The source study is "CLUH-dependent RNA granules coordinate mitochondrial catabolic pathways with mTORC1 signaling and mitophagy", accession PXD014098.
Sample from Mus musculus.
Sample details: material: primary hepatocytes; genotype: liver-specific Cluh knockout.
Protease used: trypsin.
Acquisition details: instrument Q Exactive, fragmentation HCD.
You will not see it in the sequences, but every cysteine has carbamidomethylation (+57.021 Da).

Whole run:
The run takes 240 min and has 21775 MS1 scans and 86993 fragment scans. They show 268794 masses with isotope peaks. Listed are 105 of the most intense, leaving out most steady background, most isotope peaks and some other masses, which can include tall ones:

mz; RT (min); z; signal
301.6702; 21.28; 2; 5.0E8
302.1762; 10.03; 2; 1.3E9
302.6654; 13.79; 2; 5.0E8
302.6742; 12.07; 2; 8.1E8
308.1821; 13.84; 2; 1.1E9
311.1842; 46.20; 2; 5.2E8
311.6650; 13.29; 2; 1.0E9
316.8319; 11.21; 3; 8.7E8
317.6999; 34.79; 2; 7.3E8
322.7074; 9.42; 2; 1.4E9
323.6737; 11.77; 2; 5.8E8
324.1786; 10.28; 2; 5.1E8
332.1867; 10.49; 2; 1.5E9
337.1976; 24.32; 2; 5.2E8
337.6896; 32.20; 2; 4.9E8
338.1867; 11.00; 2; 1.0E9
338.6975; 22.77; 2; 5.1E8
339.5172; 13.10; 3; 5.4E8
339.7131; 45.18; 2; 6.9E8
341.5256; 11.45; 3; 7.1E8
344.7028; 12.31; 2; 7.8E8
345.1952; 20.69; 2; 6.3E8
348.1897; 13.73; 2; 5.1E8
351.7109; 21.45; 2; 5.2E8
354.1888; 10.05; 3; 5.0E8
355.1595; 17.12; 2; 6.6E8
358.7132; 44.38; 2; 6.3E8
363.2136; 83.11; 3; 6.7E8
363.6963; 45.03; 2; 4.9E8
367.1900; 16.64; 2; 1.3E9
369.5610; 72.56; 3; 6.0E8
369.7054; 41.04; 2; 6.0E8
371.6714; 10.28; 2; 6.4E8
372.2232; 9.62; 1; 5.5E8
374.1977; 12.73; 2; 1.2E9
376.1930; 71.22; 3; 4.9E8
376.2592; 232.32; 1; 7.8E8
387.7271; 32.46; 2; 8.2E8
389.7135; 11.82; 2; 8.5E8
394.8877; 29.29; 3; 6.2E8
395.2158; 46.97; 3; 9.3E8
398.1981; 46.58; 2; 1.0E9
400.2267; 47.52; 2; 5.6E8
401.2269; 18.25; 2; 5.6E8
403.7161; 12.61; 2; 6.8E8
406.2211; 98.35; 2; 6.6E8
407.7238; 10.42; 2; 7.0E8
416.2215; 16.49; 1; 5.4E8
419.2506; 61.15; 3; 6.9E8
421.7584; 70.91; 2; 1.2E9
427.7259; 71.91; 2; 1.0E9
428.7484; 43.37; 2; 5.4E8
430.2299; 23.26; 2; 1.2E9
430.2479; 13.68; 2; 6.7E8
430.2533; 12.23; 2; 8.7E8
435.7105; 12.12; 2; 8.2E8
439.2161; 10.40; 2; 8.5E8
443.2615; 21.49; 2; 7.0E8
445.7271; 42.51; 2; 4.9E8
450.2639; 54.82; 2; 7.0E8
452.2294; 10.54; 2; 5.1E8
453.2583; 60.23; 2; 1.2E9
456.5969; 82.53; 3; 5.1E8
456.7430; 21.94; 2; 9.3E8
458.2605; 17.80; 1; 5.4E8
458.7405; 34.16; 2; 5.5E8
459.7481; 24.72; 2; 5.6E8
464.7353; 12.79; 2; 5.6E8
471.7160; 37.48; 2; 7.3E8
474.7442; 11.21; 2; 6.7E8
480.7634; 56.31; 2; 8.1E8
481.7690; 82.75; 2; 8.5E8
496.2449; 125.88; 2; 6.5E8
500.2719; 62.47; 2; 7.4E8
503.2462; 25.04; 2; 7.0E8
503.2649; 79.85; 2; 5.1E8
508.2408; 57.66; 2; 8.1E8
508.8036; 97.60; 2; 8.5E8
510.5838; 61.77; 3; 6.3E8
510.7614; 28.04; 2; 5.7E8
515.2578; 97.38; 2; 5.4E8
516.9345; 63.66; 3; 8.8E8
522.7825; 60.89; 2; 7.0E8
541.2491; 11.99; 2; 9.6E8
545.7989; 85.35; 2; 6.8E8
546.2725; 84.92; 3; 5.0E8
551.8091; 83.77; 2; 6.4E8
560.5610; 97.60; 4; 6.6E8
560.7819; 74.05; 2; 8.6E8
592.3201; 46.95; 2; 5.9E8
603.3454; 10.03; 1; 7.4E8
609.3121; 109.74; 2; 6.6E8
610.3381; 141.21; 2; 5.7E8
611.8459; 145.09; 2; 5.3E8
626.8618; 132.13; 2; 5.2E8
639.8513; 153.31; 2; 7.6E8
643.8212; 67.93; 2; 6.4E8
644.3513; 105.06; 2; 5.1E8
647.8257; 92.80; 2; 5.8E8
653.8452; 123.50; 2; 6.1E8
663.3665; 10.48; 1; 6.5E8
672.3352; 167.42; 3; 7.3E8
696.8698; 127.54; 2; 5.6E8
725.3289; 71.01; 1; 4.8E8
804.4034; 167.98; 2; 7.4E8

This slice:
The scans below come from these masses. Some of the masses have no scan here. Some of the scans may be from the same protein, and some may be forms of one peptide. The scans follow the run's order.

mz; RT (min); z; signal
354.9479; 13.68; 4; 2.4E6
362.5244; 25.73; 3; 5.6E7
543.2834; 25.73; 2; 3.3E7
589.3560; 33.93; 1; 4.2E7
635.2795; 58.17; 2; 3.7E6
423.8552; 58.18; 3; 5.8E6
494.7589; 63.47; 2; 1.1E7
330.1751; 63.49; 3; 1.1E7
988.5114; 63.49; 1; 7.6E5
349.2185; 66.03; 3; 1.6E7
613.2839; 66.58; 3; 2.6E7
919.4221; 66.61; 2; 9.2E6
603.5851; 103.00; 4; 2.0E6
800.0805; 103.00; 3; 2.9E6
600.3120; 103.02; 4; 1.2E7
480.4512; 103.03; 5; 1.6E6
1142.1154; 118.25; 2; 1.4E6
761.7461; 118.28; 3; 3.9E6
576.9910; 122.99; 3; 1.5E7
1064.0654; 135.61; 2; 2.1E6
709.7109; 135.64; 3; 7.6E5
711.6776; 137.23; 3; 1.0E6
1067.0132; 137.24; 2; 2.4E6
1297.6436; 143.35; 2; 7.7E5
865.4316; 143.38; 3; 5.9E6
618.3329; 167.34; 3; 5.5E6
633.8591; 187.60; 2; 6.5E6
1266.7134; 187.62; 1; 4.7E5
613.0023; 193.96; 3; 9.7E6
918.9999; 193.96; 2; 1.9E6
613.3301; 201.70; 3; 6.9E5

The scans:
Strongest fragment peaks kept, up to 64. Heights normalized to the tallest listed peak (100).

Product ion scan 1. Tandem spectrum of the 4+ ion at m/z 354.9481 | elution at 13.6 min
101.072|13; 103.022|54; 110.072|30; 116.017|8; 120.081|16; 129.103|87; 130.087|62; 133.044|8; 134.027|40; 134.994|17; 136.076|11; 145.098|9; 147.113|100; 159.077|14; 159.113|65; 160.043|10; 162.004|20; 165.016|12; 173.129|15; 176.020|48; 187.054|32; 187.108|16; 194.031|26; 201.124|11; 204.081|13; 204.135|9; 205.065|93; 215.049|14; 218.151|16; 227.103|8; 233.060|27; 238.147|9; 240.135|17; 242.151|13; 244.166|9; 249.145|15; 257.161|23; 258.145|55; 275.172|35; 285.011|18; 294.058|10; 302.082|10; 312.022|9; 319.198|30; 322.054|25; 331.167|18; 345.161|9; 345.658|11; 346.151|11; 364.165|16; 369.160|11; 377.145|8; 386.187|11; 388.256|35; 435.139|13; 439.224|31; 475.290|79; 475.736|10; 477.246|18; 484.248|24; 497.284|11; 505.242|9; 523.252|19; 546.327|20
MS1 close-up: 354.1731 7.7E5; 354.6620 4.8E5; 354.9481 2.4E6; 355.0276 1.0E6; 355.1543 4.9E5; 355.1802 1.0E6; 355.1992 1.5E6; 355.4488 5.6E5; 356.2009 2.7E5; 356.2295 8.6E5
Putative peptide: KSSHHHGLTITAK (75%) or M[Oxidation]GAKTPWIQLQK (5%)
Another sequence also explains some of the peaks.
Annotation for the leading candidate:
110.07: imm H
129.10: y1-H2O
130.09: y1-NH3
147.11: y1
201.12: y2-NH3
218.15: y2
275.17: a3
319.20: y3
386.19: b7++
484.25: b9-H2O++

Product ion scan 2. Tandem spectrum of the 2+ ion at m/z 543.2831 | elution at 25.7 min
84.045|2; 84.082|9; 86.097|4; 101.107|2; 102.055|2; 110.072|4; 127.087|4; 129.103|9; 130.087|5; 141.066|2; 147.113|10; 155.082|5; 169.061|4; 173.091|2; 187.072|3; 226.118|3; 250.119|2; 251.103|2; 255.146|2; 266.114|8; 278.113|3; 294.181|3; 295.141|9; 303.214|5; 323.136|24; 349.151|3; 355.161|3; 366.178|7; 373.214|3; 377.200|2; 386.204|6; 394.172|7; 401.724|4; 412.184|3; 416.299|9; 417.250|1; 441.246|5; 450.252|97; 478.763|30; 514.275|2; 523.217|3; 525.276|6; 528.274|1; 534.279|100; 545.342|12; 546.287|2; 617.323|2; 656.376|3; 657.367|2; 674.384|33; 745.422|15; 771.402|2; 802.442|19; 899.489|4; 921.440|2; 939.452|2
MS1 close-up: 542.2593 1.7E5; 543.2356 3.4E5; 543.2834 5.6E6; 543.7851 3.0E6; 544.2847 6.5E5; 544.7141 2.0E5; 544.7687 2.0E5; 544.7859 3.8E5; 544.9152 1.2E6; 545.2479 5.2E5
Putative peptide: EGPGAEELRK (99%)
Annotation:
84.05: imm E-H2O
84.08: imm K-NH3
86.10: imm L/I
101.11: imm K
102.06: a1
127.09: internal GP-CO
129.10: y1-H2O
130.09: y1-NH3
147.11: y1
155.08: internal GP
169.06: b2-H2O
187.07: b2
226.12: internal PGA
266.11: b3-H2O
303.21: y2
323.14: b4-H2O
355.16: internal PGAE
373.21: y6++
394.17: b5-H2O
401.72: y7++
412.18: b5
416.30: y3
441.25: y8-H2O++
450.25: y8++
478.76: y9++
523.22: b6-H2O
534.28: precursor-H2O++
545.34: y4
656.38: y5-H2O
674.38: y5
745.42: y6
802.44: y7
899.49: y8
921.44: b9-H2O
939.45: b9

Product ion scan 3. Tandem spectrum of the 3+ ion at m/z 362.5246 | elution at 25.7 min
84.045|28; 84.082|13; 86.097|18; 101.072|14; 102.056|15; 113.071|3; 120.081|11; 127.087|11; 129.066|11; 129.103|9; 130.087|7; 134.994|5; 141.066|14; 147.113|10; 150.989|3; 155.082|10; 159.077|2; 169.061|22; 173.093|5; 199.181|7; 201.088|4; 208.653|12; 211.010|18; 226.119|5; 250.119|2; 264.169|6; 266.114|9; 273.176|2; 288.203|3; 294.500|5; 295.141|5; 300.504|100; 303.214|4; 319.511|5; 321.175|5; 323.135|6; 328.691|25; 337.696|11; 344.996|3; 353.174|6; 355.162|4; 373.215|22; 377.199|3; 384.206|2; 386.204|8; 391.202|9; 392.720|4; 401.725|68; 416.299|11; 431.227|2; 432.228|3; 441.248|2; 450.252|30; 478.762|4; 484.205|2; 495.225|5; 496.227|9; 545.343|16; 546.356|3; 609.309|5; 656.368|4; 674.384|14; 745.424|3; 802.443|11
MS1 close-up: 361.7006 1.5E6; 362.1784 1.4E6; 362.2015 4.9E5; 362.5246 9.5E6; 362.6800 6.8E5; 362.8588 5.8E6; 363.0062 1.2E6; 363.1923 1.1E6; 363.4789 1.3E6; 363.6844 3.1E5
The same neutral mass as scan 2, at another charge and at about the same time. The peaks in common include that scan's y4, y5, y6, y6++, y7, y7++, y8++ and y9++.
Putative peptide: EGPGAEELRK (99%)
Annotation:
84.05: imm E-H2O
84.08: imm K-NH3
86.10: imm L/I
101.07: internal GA-CO
102.06: a1
127.09: internal GP-CO
129.07: internal GA
129.10: y1-H2O
130.09: y1-NH3
147.11: y1
155.08: internal GP
159.08: a2
169.06: b2-H2O
173.09: internal AE-CO
201.09: internal AE
208.65: y3++
226.12: internal PGA
264.17: y4-H2O++
266.11: b3-H2O
273.18: y4++
300.50: y8+++
303.21: y2
319.51: y9+++
323.14: b4-H2O
328.69: y5-H2O++
337.70: y5++
355.16: internal PGAE
373.22: y6++
392.72: y7-H2O++
401.73: y7++
416.30: y3
441.25: y8-H2O++
450.25: y8++
478.76: y9++
484.21: internal PGAEE
545.34: y4
656.37: y5-H2O
674.38: y5
745.42: y6
802.44: y7

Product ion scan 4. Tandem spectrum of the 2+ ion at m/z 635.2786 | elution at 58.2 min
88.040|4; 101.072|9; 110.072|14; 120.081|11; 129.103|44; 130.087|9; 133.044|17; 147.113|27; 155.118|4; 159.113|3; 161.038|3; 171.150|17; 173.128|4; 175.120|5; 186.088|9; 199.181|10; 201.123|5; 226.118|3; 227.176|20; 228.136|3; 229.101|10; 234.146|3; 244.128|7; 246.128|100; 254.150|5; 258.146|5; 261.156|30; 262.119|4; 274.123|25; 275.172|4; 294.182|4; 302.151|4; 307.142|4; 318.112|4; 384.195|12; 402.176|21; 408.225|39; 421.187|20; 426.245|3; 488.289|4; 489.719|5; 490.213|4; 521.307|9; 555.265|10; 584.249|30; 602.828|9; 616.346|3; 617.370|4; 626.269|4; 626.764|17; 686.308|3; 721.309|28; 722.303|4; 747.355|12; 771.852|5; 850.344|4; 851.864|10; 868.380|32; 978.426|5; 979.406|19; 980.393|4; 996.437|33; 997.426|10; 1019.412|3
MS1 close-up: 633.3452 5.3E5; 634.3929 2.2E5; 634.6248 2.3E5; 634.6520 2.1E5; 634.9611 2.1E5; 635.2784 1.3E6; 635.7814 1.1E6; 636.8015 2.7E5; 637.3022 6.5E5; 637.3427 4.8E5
Putative peptide: CIQFHYGGCK (99%)
Annotation:
101.07: imm Q
110.07: imm H
120.08: imm F
129.10: y1-H2O
130.09: y1-NH3
133.04: a1
147.11: y1
246.13: a2
274.12: b2
307.14: y2
421.19: y4
490.21: y8-NH3++
555.27: y9++
584.25: y5
626.27: precursor-H2O++
626.76: precursor-NH3++
686.31: b5
721.31: y6
868.38: y7
979.41: y8-NH3
996.44: y8

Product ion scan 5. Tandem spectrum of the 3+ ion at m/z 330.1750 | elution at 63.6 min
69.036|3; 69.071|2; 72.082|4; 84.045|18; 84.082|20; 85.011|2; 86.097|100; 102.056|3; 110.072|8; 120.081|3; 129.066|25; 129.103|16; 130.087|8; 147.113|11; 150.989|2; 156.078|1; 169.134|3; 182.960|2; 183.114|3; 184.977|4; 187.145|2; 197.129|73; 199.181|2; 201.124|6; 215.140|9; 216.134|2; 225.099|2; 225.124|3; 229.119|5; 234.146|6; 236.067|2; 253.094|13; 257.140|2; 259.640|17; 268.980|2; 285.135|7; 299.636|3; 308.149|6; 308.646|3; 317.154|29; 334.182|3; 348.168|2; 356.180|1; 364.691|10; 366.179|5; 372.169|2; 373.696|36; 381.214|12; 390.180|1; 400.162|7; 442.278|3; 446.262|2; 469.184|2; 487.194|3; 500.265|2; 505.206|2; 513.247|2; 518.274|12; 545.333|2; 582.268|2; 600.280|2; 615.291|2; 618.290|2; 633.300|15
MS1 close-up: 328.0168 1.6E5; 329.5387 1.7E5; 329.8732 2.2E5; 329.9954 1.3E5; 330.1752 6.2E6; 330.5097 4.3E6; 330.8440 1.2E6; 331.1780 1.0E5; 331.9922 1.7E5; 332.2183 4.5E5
Putative peptide: EILDHFSK (99%)
Annotation:
84.05: imm E-H2O
84.08: imm K-NH3
86.10: imm L/I
102.06: a1
110.07: imm H
120.08: imm F
129.10: y1-H2O
130.09: y1-NH3
147.11: y1
201.12: internal LD-CO
215.14: a2
216.13: y2-H2O
225.10: internal DH-CO
225.12: b2-H2O
229.12: internal LD
234.15: y2
253.09: internal DH
257.14: internal HF-CO
259.64: y4++
285.14: internal HF
308.15: y5-H2O++
317.15: y5++
364.69: y6-H2O++
366.18: internal LDH
372.17: internal HFS
373.70: y6++
381.21: y3
400.16: internal DHF
487.19: internal DHFS
500.27: y4-H2O
513.25: internal LDHF
518.27: y4
615.29: y5-H2O
633.30: y5

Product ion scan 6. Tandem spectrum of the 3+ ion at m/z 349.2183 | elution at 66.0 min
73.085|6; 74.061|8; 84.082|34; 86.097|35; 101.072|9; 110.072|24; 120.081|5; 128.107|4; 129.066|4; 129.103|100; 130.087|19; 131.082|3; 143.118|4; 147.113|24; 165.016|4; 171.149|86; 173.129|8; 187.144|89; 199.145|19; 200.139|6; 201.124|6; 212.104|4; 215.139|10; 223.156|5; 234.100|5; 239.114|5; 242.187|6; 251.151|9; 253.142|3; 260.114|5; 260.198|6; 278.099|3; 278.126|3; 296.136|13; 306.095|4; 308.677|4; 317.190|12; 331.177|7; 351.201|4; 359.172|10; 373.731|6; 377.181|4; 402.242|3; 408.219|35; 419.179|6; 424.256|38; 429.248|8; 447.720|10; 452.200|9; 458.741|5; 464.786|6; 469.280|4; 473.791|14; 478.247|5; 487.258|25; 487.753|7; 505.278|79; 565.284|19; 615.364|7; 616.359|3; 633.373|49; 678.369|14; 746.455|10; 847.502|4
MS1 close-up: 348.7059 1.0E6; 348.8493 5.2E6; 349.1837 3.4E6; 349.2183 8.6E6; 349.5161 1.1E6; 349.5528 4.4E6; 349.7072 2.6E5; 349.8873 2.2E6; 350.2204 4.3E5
Putative peptide: VVTIKPGGFK (99%)
Annotation:
74.06: y1++
84.08: imm K-NH3
86.10: imm L/I
120.08: imm F
129.10: y1-H2O
130.09: y1-NH3
147.11: y1
171.15: a2
173.13: internal VT-CO
187.14: internal TI-CO
199.15: b2
201.12: internal VT
212.10: internal PGG
215.14: internal TI
242.19: internal IK
253.14: y5++
308.68: y6-NH3++
317.19: y6++
351.20: y3
359.17: internal PGGF
373.73: y7++
424.26: y8++
464.79: y9-H2O++
473.79: y9++
505.28: y5
633.37: y6
746.46: y7
847.50: y8

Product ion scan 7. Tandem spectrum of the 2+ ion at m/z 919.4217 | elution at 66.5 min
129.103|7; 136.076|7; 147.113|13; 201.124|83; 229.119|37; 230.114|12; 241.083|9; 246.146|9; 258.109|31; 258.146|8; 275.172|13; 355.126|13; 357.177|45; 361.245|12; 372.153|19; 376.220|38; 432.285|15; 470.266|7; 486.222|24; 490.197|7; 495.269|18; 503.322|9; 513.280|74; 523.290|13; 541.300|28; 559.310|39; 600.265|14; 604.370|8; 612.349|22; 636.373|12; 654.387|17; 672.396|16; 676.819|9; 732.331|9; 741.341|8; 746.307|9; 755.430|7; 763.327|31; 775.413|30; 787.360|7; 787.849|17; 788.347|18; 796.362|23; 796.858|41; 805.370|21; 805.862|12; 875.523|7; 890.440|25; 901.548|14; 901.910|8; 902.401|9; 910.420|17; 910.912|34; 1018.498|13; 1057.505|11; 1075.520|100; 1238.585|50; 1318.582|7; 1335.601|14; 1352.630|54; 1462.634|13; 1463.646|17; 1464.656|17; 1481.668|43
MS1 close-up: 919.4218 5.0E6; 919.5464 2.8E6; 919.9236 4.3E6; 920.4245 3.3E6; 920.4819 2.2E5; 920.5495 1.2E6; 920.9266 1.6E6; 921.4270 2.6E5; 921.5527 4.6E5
Putative peptide: DIQENYGQDYVHTQK (99%)
Annotation:
129.10: y1-H2O
136.08: imm Y
147.11: y1
201.12: a2
229.12: b2
230.11: internal TQ
258.11: internal QE
258.15: y2-NH3
275.17: y2
357.18: b3
372.15: internal QEN
376.22: y3
486.22: b4
495.27: y4-H2O
513.28: y4
600.27: b5
612.35: y5
676.82: y11++
732.33: y12-H2O++
741.34: y12++
746.31: b6-NH3
763.33: b6
775.41: y6
796.36: y13-H2O++
796.86: y13-NH3++
805.37: y13++
890.44: y7
910.42: precursor-H2O++
910.91: precursor-NH3++
1018.50: y8
1057.51: y9-H2O
1075.52: y9
1238.59: y10
1335.60: y11-NH3
1352.63: y11
1462.63: b12
1463.65: b12 isotope
1464.66: y12-NH3
1481.67: y12

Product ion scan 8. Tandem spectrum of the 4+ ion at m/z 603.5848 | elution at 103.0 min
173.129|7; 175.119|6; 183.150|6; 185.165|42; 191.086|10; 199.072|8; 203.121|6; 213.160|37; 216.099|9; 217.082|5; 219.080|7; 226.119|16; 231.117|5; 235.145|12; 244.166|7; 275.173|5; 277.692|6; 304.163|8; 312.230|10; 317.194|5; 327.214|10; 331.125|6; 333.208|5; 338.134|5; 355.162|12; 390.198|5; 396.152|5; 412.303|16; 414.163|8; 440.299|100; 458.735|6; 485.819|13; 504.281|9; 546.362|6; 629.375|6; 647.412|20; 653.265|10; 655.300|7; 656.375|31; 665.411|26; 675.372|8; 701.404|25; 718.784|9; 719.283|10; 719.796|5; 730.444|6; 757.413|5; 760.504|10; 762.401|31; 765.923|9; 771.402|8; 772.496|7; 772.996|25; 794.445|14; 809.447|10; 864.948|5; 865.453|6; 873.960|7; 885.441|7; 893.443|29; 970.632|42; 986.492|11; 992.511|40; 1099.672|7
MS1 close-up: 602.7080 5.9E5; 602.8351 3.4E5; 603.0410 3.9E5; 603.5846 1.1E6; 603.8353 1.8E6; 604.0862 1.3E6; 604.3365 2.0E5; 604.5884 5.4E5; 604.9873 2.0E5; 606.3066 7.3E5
Putative peptide: RAVLPQESEGSGTEPLITGTLKK (99%)
Annotation:
185.17: internal VL-CO
199.07: internal ES-H2O
213.16: internal VL
217.08: internal ES
226.12: internal PQ
327.21: b3
331.13: internal EGSG
333.21: b6++
355.16: internal PQE
412.30: a4
440.30: b4
485.82: y9++
546.36: y5
629.38: y12++
647.41: y6
665.41: b6
701.40: y14++
757.41: y15-NH3++
765.92: y15++
794.45: b7
809.45: y16++
864.95: y17-H2O++
865.45: y17-NH3++
873.96: y17++
970.63: y9
992.51: b9-H2O
1099.67: y10

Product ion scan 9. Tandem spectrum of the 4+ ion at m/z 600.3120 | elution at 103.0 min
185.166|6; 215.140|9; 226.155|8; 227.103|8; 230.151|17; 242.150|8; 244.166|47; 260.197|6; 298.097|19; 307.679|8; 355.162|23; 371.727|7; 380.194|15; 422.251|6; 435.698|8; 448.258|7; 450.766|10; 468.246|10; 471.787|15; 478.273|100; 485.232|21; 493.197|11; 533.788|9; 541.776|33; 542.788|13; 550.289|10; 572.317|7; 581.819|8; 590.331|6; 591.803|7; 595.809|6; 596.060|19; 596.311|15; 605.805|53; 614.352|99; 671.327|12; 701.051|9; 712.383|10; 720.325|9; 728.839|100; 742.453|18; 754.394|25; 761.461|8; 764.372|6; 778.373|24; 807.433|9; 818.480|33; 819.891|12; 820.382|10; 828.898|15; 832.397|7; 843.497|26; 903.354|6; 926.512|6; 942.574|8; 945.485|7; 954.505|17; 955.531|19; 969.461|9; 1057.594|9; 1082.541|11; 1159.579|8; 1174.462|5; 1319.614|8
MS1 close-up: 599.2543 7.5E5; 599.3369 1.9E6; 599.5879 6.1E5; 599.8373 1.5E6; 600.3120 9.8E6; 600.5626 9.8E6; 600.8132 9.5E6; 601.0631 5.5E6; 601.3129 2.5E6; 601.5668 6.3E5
Putative peptide: HCSERLSVLQMDVTKPEQIK (99%)
Annotation:
226.16: internal KP
227.10: internal PE
230.15: internal TK
242.15: internal LQ
260.20: y2
298.10: b2
307.68: y5++
355.16: internal PEQ
371.73: y6++
422.25: y7++
435.70: b7++
468.25: internal PEQI
471.79: y8++
485.23: b8++
541.78: b9++
595.81: precursor-H2O++++
596.06: precursor-NH3++++
596.31: precursor-NH3++++ isotope
605.81: b10++
614.35: y5
671.33: b11++
701.05: y18+++
720.33: b12-NH3++
728.84: b12++
742.45: y6
754.39: y19+++
778.37: b13++
819.89: b14-H2O++
820.38: b14-NH3++
828.90: b14++
843.50: y7
969.46: b8
1057.59: y9
1082.54: b9

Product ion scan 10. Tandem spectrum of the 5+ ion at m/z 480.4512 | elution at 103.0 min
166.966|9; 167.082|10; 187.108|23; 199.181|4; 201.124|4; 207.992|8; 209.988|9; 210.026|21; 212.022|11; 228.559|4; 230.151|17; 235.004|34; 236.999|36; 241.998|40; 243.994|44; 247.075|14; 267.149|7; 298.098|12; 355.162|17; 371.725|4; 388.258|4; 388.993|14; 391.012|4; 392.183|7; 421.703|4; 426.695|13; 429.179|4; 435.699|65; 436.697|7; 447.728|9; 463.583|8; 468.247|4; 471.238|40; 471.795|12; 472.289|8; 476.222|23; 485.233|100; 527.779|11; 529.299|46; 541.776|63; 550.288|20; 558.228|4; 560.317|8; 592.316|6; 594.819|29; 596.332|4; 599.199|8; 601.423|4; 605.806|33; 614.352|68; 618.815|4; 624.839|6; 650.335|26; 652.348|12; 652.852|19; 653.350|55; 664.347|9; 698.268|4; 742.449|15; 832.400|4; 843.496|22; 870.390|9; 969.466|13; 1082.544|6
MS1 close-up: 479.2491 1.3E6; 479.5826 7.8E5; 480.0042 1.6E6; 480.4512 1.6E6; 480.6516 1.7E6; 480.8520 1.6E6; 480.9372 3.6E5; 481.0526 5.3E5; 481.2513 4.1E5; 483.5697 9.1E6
The same neutral mass as scan 9, at another charge and at about the same time. Shared peaks include scan 9's b8++, b9, b9++, b10++, y5, y6, y6++ and y7.
Putative peptide: HCSERLSVLQMDVTKPEQIK (99%)
Annotation:
187.11: internal SV
201.12: internal LS
230.15: internal TK
247.08: internal MD
298.10: b2
355.16: internal PEQ
371.73: y6++
388.26: y3
392.18: b6++
426.70: b7-H2O++
435.70: b7++
468.25: internal PEQI
485.23: b8++
529.30: y9++
541.78: b9++
594.82: y10++
605.81: b10++
614.35: y5
650.34: y11-NH3++
742.45: y6
843.50: y7
870.39: b7
969.47: b8
1082.54: b9

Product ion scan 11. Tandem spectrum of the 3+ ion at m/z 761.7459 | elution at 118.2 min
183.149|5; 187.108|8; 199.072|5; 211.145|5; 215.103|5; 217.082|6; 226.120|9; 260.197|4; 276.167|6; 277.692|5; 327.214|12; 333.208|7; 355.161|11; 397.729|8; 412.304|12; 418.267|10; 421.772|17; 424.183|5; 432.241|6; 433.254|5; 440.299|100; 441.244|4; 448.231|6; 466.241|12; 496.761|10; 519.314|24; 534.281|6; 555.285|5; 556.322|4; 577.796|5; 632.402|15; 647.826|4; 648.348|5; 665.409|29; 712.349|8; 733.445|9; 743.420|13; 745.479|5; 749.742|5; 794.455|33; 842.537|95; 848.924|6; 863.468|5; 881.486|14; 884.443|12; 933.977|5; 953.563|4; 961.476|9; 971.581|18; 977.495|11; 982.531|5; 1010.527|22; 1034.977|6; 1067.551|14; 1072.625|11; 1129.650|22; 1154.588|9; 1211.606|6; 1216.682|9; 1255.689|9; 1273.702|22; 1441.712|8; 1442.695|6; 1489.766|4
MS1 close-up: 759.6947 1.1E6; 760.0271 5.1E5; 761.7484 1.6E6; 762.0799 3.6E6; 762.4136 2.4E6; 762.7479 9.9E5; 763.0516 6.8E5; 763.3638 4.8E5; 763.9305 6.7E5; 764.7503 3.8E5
Compared with scan 8, this peptide measures about 128.09 Da lighter. The peaks in common include that scan's b3, b4, b6, b6++ and b7. Shifted by that mass, divided by the ion's charge: that scan's y5 to 418.27 (y4 here), y6 to 519.31 (y5 here), y9 to 842.54 (y8 here), y9++ to 421.77 (y8++ here), y10 to 971.58 (y9 here).
Putative peptide: RAVLPQESEGSGTEPLITGTLK (99%)
Annotation:
183.15: internal LP-CO
199.07: internal ES-H2O
211.15: internal LP
217.08: internal ES
226.12: internal PQ
260.20: y2
327.21: b3
333.21: b6++
355.16: internal PQE
397.73: b7++
412.30: a4
418.27: y4
421.77: y8++
432.24: b8-H2O++
440.30: b4
441.24: b8++
496.76: b9-H2O++
519.31: y5
534.28: b10++
556.32: y11-H2O++
577.80: b11++
632.40: y6
647.83: b13-H2O++
665.41: b6
712.35: b14-H2O++
745.48: y7
794.46: b7
842.54: y8
863.47: b8-H2O
881.49: b8
953.56: y9-H2O
971.58: y9
982.53: a9
1010.53: b9
1067.55: b10
1072.63: y10
1129.65: y11
1154.59: b11
1211.61: b12
1216.68: y12
1255.69: y13-H2O
1273.70: y13
1441.71: b14
1489.77: y15

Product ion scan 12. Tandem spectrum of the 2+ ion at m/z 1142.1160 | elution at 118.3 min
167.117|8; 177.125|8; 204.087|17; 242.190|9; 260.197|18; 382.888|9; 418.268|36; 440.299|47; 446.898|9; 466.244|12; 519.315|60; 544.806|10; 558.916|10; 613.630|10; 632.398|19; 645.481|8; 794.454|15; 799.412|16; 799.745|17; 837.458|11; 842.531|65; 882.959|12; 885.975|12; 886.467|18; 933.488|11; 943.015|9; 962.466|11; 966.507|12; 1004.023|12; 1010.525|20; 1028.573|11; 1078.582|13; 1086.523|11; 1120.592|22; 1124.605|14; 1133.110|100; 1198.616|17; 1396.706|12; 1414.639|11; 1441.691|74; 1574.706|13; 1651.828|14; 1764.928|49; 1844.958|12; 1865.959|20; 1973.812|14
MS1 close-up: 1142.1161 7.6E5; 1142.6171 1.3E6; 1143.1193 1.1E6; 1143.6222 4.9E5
The same neutral mass as scan 11, in a different charge state and at about the same time. The peaks in common include scan 11's b7, b9, b14, y2, y4, y5, y6 and y8.
Putative peptide: RAVLPQESEGSGTEPLITGTLK (90%)
Annotation:
260.20: y2
418.27: y4
440.30: b4
519.32: y5
632.40: y6
794.45: b7
842.53: y8
882.96: b17++
933.49: b18++
1010.53: b9
1133.11: precursor-H2O++
1441.69: b14
1651.83: b16
1764.93: b17
1865.96: b18

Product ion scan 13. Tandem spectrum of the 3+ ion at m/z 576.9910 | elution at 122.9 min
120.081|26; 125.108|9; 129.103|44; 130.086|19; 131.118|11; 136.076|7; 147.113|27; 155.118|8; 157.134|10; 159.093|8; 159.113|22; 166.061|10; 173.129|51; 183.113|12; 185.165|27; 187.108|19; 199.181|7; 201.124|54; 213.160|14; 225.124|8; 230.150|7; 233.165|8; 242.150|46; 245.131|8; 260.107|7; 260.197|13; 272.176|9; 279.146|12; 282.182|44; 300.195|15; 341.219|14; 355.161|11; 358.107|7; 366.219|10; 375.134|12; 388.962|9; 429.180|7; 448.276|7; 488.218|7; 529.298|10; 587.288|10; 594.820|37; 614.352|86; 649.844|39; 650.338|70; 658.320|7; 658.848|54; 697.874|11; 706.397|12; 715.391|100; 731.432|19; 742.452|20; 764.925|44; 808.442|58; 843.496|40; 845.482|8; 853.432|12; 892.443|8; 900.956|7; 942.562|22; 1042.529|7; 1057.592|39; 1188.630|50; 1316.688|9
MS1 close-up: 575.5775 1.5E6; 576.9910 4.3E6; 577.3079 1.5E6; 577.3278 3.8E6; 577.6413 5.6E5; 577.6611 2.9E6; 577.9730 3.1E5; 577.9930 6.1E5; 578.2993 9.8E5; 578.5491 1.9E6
Relative to scan 9, this peptide measures about 669.27 Da lighter. Shared peaks include that scan's y2, y5, y6, y7 and y9. Shifted by that mass: scan 9's b8 to 300.20 (b3 here).
Putative peptide: LSVLQMDVTKPEQIK (99%)
Annotation:
129.10: y1-H2O
130.09: y1-NH3
147.11: y1
159.11: internal SV-CO
173.13: a2
183.11: b2-H2O
185.17: internal VL-CO
187.11: internal SV
201.12: b2
213.16: internal VL
230.15: internal TK
242.15: internal LQ
260.11: internal QM
260.20: y2
282.18: b3-H2O
300.20: b3
341.22: internal VLQ
355.16: internal PEQ
375.13: internal QMD
488.22: internal LQMD
529.30: y9++
594.82: y10++
614.35: y5
649.84: y11-H2O++
650.34: y11-NH3++
658.85: y11++
715.39: y12++
742.45: y6
764.93: y13++
808.44: y14++
843.50: y7
942.56: y8
1057.59: y9
1188.63: y10
1316.69: y11

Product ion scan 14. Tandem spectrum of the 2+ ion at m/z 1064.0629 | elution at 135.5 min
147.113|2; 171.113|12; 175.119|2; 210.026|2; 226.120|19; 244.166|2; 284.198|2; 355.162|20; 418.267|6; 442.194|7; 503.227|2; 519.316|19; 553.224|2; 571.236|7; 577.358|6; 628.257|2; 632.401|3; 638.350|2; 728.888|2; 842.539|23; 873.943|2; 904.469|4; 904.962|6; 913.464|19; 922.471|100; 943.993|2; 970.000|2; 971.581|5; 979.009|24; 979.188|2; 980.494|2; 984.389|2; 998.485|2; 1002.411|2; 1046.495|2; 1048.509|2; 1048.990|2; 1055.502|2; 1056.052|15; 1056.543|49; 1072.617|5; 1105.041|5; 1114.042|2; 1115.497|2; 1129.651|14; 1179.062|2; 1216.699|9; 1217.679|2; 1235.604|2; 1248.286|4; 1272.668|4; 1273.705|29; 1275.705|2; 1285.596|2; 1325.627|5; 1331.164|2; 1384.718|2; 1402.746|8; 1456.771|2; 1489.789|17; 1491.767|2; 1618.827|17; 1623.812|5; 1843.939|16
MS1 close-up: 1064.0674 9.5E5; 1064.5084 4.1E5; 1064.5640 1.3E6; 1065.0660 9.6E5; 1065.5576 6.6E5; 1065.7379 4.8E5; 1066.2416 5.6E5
Compared with scan 11, the neutral mass is about 156.10 Da lighter. Recurring here: scan 11's y5, y6, y8, y9, y10, y11, y13 and y15. Shifted by that mass: scan 11's b3 to 171.11 (b2 here), b4 to 284.20 (b3 here), b7 to 638.35 (b6 here), b11 to 998.49 (b10 here), b12 to 1055.50 (b11 here).
Putative peptide: AVLPQESEGSGTEPLITGTLK (99%)
Annotation:
147.11: y1
171.11: b2
226.12: internal PQ
284.20: b3
355.16: internal PQE
418.27: y4
442.19: internal PQES
519.32: y5
571.24: internal PQESE
628.26: internal PQESEG
632.40: y6
638.35: b6
842.54: y8
873.94: y17++
913.46: y18-H2O++
922.47: y18++
970.00: y19-H2O++
971.58: y9
979.01: y19++
998.49: b10
1055.50: b11
1072.62: y10
1129.65: y11
1273.71: y13
1285.60: b13
1402.75: y14
1489.79: y15
1618.83: y16
1843.94: y18

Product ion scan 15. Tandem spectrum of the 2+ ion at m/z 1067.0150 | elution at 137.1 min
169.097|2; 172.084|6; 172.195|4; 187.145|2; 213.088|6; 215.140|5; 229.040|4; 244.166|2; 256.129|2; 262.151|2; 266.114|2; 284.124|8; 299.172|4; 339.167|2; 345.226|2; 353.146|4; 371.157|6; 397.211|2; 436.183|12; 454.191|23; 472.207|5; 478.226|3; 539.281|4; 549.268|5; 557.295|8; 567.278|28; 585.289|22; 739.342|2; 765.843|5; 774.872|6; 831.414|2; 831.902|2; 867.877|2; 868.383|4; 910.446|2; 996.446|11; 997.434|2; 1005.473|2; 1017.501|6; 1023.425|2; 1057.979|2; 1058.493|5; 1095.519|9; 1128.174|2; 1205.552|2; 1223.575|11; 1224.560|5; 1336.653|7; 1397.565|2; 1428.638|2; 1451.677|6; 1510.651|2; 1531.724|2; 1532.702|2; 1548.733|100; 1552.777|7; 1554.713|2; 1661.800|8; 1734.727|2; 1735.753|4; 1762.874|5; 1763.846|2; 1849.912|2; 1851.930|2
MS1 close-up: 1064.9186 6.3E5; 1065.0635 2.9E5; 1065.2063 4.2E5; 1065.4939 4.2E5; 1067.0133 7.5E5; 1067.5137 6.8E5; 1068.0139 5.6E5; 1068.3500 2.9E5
Putative peptide: DPASTLPDIQVQENFSESR (99%)
Annotation:
169.10: internal PA
187.15: internal TL-CO
213.09: b2
215.14: internal TL
256.13: a3
262.15: y2
266.11: b3-H2O
284.12: b3
353.15: b4-H2O
371.16: b4
454.19: b5-H2O
472.21: b5
478.23: y4
557.30: a6
567.28: b6-H2O
585.29: b6
739.34: y6
774.87: y13++
831.41: y14++
868.38: y7
910.45: b9
996.45: y8
1058.49: precursor-NH3++
1095.52: y9
1205.55: y10-H2O
1223.58: y10
1336.65: y11
1451.68: y12
1531.72: y13-NH3
1548.73: y13
1661.80: y14
1762.87: y15
1849.91: y16

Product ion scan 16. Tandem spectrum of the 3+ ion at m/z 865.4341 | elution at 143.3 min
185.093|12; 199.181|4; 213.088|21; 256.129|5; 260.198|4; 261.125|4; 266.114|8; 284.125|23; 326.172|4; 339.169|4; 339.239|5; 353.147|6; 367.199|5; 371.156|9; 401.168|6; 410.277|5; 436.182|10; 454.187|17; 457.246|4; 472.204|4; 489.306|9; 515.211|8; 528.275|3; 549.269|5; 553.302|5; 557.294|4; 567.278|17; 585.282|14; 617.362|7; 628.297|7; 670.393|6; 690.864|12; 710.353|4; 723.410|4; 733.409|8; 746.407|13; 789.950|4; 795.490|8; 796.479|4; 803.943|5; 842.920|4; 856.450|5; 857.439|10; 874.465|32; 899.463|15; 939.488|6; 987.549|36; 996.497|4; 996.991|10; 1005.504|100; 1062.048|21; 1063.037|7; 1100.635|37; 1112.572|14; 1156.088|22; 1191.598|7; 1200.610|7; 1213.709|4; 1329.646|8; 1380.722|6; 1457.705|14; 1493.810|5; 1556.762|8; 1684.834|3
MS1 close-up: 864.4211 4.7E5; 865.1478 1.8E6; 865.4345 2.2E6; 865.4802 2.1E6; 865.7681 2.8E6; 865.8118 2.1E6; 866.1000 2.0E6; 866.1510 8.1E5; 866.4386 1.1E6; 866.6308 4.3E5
Relative to scan 15, this peptide measures about 461.27 Da heavier. Shared peaks include scan 15's b2, b3, b4, b5 and b6. Shifted by that mass: scan 15's y2 to 723.41 (y6 here), y4 to 939.49 (y8 here), y6 to 1200.61 (y10 here), y7 to 1329.65 (y11 here), y8 to 1457.71 (y12 here).
Putative peptide: DPASTLPDIQVQENFSESRIYGK (99%)
Annotation:
185.09: a2
213.09: b2
256.13: a3
266.11: b3-H2O
284.13: b3
326.17: internal LPD
353.15: b4-H2O
367.20: y3
371.16: b4
454.19: b5-H2O
472.20: b5
553.30: internal PDIQV
557.29: a6
567.28: b6-H2O
585.28: b6
723.41: y6
842.92: y14++
899.46: y15++
939.49: y8
996.50: y17-H2O++
996.99: y17-NH3++
1005.50: y17++
1062.05: y18++
1112.57: y19++
1156.09: y20++
1191.60: y21++
1200.61: y10
1329.65: y11
1457.71: y12
1556.76: y13
1684.83: y14

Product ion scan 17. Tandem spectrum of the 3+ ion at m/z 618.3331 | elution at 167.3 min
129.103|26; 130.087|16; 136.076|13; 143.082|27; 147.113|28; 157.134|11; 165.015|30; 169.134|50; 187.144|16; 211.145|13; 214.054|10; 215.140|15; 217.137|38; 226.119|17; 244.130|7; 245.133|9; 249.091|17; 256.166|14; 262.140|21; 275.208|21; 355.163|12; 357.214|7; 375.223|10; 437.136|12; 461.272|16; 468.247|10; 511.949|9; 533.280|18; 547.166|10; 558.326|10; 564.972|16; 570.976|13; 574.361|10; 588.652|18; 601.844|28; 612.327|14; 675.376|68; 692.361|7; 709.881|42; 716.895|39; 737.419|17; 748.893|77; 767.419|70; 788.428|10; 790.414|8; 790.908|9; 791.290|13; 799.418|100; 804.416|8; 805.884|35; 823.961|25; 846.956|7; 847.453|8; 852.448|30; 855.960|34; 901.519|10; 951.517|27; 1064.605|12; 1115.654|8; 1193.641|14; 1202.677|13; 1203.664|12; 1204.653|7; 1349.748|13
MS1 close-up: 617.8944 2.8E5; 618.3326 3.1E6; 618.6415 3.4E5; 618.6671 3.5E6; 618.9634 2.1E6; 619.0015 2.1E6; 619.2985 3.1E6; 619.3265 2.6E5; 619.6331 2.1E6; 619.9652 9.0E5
Putative peptide: AALTM[Oxidation]FSTIIRQELDK (99%)
Annotation:
129.10: y1-H2O
130.09: y1-NH3
143.08: b2
147.11: y1
187.14: internal LT-CO
215.14: internal LT
244.13: y2-H2O
249.09: internal TM[Oxidation]
256.17: b3
262.14: y2
357.21: b4
375.22: y3
533.28: y13+++
558.33: y9++
570.98: y14+++
601.84: y10++
612.33: precursor-H2O+++
716.90: y12-CH4SO++
748.89: y12++
767.42: y13-CH4SO++
788.43: y6
790.41: y13-H2O++
790.91: y13-NH3++
799.42: y13++
823.96: y14-CH4SO++
846.96: y14-H2O++
847.45: y14-NH3++
855.96: y14++
901.52: y7
1115.65: y9
1202.68: y10
1203.66: b11-H2O
1204.65: b11-NH3

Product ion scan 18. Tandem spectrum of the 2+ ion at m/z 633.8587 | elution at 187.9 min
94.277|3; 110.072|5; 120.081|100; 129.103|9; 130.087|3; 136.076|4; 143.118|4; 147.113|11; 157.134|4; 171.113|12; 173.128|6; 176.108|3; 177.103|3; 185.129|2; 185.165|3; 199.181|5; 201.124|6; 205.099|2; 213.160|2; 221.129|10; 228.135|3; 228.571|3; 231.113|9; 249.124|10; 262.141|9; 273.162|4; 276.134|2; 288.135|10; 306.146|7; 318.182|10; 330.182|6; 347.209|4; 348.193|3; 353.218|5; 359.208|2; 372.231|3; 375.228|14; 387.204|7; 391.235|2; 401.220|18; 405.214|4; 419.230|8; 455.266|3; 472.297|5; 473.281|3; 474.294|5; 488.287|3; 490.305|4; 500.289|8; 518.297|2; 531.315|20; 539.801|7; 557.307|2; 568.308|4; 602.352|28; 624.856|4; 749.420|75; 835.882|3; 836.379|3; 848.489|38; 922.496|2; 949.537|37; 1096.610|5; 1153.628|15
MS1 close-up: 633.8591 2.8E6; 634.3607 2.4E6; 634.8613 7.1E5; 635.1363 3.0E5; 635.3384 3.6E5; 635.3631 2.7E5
Putative peptide: LGFTVFAGVLDK (99%)
Annotation:
120.08: imm F
129.10: y1-H2O
130.09: y1-NH3
143.12: a2
147.11: y1
171.11: b2
173.13: internal TV-CO
177.10: internal GF-CO
185.17: internal VL-CO
201.12: internal TV
205.10: internal GF
213.16: internal VL
221.13: internal FT-CO
228.14: internal AGV
231.11: internal FT-H2O
249.12: internal FT
262.14: y2
276.13: internal FAG
288.14: internal GFT-H2O
306.15: internal GFT
318.18: b3
330.18: internal FTV-H2O
348.19: internal FTV
375.23: y3
391.24: a4
401.22: b4-H2O
405.21: internal GFTV
419.23: b4
474.29: y4
490.31: a5
500.29: b5-H2O
518.30: b5
531.32: y5
539.80: y10-H2O++
568.31: y11-H2O++
602.35: y6
624.86: precursor-H2O++
749.42: y7
848.49: y8
949.54: y9
1096.61: y10
1153.63: y11

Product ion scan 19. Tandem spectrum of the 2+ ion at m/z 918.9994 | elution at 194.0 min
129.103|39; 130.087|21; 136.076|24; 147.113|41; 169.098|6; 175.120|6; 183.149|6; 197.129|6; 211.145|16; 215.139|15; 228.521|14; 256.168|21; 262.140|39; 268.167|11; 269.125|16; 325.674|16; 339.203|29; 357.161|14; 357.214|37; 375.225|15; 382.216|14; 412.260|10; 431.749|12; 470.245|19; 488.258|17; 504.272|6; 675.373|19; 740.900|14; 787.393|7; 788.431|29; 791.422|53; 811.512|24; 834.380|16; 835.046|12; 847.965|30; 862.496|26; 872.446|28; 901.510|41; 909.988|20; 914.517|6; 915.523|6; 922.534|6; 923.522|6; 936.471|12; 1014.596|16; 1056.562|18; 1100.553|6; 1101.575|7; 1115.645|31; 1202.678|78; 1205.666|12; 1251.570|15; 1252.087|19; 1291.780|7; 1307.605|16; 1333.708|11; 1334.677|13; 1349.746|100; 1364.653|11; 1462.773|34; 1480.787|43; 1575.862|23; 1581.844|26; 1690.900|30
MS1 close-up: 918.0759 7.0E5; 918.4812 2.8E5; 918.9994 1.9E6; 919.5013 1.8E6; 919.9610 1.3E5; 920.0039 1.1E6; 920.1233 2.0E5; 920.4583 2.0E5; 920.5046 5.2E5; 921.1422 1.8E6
Relative to scan 17, this peptide measures about 15.99 Da lighter. Shared peaks include scan 17's b4, y1, y2, y3, y6, y7, y9 and y10. Moved by the same mass, divided by the ion's charge: that scan's y12++ to 740.90, y13++ to 791.42, y14++ to 847.97.
Putative peptide: AALTMFSTIIRQELDK (99%)
Annotation:
129.10: y1-H2O
130.09: y1-NH3
147.11: y1
197.13: internal LT-H2O
215.14: internal LT
256.17: b3
262.14: y2
339.20: b4-H2O
357.21: b4
375.23: y3
470.25: b5-H2O
488.26: b5
504.27: y4
675.37: y11++
740.90: y12++
788.43: y6
791.42: y13++
847.97: y14++
901.51: y7
909.99: precursor-H2O++
1014.60: y8
1115.65: y9
1202.68: y10
1205.67: b11
1349.75: y11
1462.77: b13
1480.79: y12
1575.86: b14
1581.84: y13
1690.90: b15

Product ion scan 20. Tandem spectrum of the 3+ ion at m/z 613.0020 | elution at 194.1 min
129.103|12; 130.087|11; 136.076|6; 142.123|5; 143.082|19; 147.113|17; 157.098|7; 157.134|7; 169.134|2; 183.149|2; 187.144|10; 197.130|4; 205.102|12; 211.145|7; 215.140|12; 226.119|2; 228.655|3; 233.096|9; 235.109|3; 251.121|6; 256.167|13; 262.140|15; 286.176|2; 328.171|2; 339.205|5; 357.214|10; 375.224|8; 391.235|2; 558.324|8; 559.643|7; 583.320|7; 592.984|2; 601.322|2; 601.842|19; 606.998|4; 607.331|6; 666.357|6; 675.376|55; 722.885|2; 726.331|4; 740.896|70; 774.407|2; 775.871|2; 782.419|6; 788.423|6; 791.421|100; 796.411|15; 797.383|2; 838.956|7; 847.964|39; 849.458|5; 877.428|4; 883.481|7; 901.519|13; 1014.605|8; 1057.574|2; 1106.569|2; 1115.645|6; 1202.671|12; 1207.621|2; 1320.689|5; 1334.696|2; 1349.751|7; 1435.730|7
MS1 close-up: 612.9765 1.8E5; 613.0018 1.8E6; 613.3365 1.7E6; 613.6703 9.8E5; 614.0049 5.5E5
The same neutral mass as scan 19, at another charge and at about the same time. The peaks in common include that scan's y8, y9, y10, y11, y11++, y12++, y13++ and y14++.
Putative peptide: AALTMFSTIIRQELDK (99%)
Annotation:
129.10: y1-H2O
130.09: y1-NH3
143.08: b2
147.11: y1
187.14: internal LT-CO
197.13: internal LT-H2O
205.10: internal TM-CO
215.14: internal LT
233.10: internal TM
235.11: internal FS
256.17: b3
262.14: y2
286.18: internal ALT
339.21: b4-H2O
357.21: b4
375.22: y3
558.32: y9++
601.84: y10++
607.00: precursor-H2O+++
607.33: precursor-NH3+++
675.38: y11++
722.89: b13-H2O++
740.90: y12++
782.42: y13-H2O++
788.42: y6
791.42: y13++
838.96: y14-H2O++
847.96: y14++
883.48: y15++
901.52: y7
1014.61: y8
1115.65: y9
1202.67: y10
1349.75: y11

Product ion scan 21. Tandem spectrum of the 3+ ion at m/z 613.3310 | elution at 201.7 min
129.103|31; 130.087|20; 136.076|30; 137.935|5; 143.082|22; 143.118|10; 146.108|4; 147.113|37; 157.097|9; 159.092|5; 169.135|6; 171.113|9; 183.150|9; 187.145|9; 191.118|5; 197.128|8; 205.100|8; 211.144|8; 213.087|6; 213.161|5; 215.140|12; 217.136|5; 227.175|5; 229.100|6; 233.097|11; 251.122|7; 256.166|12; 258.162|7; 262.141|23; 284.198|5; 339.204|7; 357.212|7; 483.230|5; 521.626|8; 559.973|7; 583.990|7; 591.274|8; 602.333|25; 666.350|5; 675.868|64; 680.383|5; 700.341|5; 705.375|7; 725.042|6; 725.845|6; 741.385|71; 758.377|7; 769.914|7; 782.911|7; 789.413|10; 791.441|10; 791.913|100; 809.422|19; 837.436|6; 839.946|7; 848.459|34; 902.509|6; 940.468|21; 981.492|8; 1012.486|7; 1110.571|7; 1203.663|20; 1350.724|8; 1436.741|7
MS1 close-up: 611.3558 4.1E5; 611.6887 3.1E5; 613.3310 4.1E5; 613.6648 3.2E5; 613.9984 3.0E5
Compared with scan 19, the neutral mass is about 0.99 Da heavier. Recurring here: that scan's b3, b4, y1 and y2. Shifted by that mass, divided by the ion's charge: that scan's y6 to 789.41, y10 to 1203.66, y11 to 1350.72, y11++ to 675.87, y12++ to 741.39.
Putative peptide: AALTMFSTIIRQ[Deamidated]ELDK (95%)
Annotation:
129.10: y1-H2O
130.09: y1-NH3
143.08: b2
147.11: y1
187.15: internal LT-CO
197.13: internal LT-H2O
205.10: internal TM-CO
215.14: internal LT
227.18: internal II
233.10: internal TM
256.17: b3
262.14: y2
339.20: b4-H2O
357.21: b4
602.33: y10++
675.87: y11++
741.39: y12++
782.91: y13-H2O++
789.41: y6
791.91: y13++
837.44: b15-H2O++
839.95: y14-NH3++
848.46: y14++
1203.66: y10
1350.72: y11

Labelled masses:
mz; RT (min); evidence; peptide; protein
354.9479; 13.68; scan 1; KSSHHHGLTITAK (uncertain); Ambp, if the peptide is right
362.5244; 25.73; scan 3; EGPGAEELRK; Hsd17b2
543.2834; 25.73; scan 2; EGPGAEELRK; Hsd17b2
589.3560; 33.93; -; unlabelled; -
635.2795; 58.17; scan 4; CIQFHYGGCK; Ambp
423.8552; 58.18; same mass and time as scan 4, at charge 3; CIQFHYGGCK; Ambp
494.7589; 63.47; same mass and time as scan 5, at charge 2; EILDHFSK; Hsd17b2
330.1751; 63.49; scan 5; EILDHFSK; Hsd17b2
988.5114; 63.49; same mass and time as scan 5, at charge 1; EILDHFSK; Hsd17b2
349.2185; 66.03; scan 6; VVTIKPGGFK; Hsd17b2
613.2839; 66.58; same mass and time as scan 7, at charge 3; DIQENYGQDYVHTQK; Hsd17b2
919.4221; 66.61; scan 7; DIQENYGQDYVHTQK; Hsd17b2
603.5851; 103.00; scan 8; RAVLPQESEGSGTEPLITGTLKK; Ambp
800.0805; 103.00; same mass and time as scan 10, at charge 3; HCSERLSVLQMDVTKPEQIK; Hsd17b2
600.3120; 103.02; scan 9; HCSERLSVLQMDVTKPEQIK; Hsd17b2
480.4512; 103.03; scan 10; HCSERLSVLQMDVTKPEQIK; Hsd17b2
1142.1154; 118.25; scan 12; RAVLPQESEGSGTEPLITGTLK; Ambp
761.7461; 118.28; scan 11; RAVLPQESEGSGTEPLITGTLK; Ambp
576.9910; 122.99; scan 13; LSVLQMDVTKPEQIK; Hsd17b2
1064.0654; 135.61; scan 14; AVLPQESEGSGTEPLITGTLK; Ambp
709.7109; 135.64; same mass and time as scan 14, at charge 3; AVLPQESEGSGTEPLITGTLK; Ambp
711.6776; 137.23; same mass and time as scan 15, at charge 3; DPASTLPDIQVQENFSESR; Ambp
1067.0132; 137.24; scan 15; DPASTLPDIQVQENFSESR; Ambp
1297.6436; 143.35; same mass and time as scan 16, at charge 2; DPASTLPDIQVQENFSESRIYGK; Ambp
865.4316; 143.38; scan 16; DPASTLPDIQVQENFSESRIYGK; Ambp
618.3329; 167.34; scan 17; AALTM[Oxidation]FSTIIRQELDK; Hsd17b2
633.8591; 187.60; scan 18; LGFTVFAGVLDK; Hsd17b2
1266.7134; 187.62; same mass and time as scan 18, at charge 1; LGFTVFAGVLDK; Hsd17b2
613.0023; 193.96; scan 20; AALTMFSTIIRQELDK; Hsd17b2
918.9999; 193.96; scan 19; AALTMFSTIIRQELDK; Hsd17b2
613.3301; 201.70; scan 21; AALTMFSTIIRQ[Deamidated]ELDK; Hsd17b2

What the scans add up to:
- Scans 2, 3, 5, 6, 7, 9, 10, 13, 17, 18, 19, 20 and 21: 8 peptides of Estradiol 17-beta-dehydrogenase 2 (Hsd17b2, P51658). These scans cover residues 106-147, 238-253, 258-267 and 283-305 of its 381 residues.
- Scans 4, 8, 11, 12, 14, 15 and 16: 6 peptides of Protein AMBP (Ambp, Q07456). These scans cover residues 20-42, 204-226 and 311-320 of its 349 residues. Scan 1 may belong here too.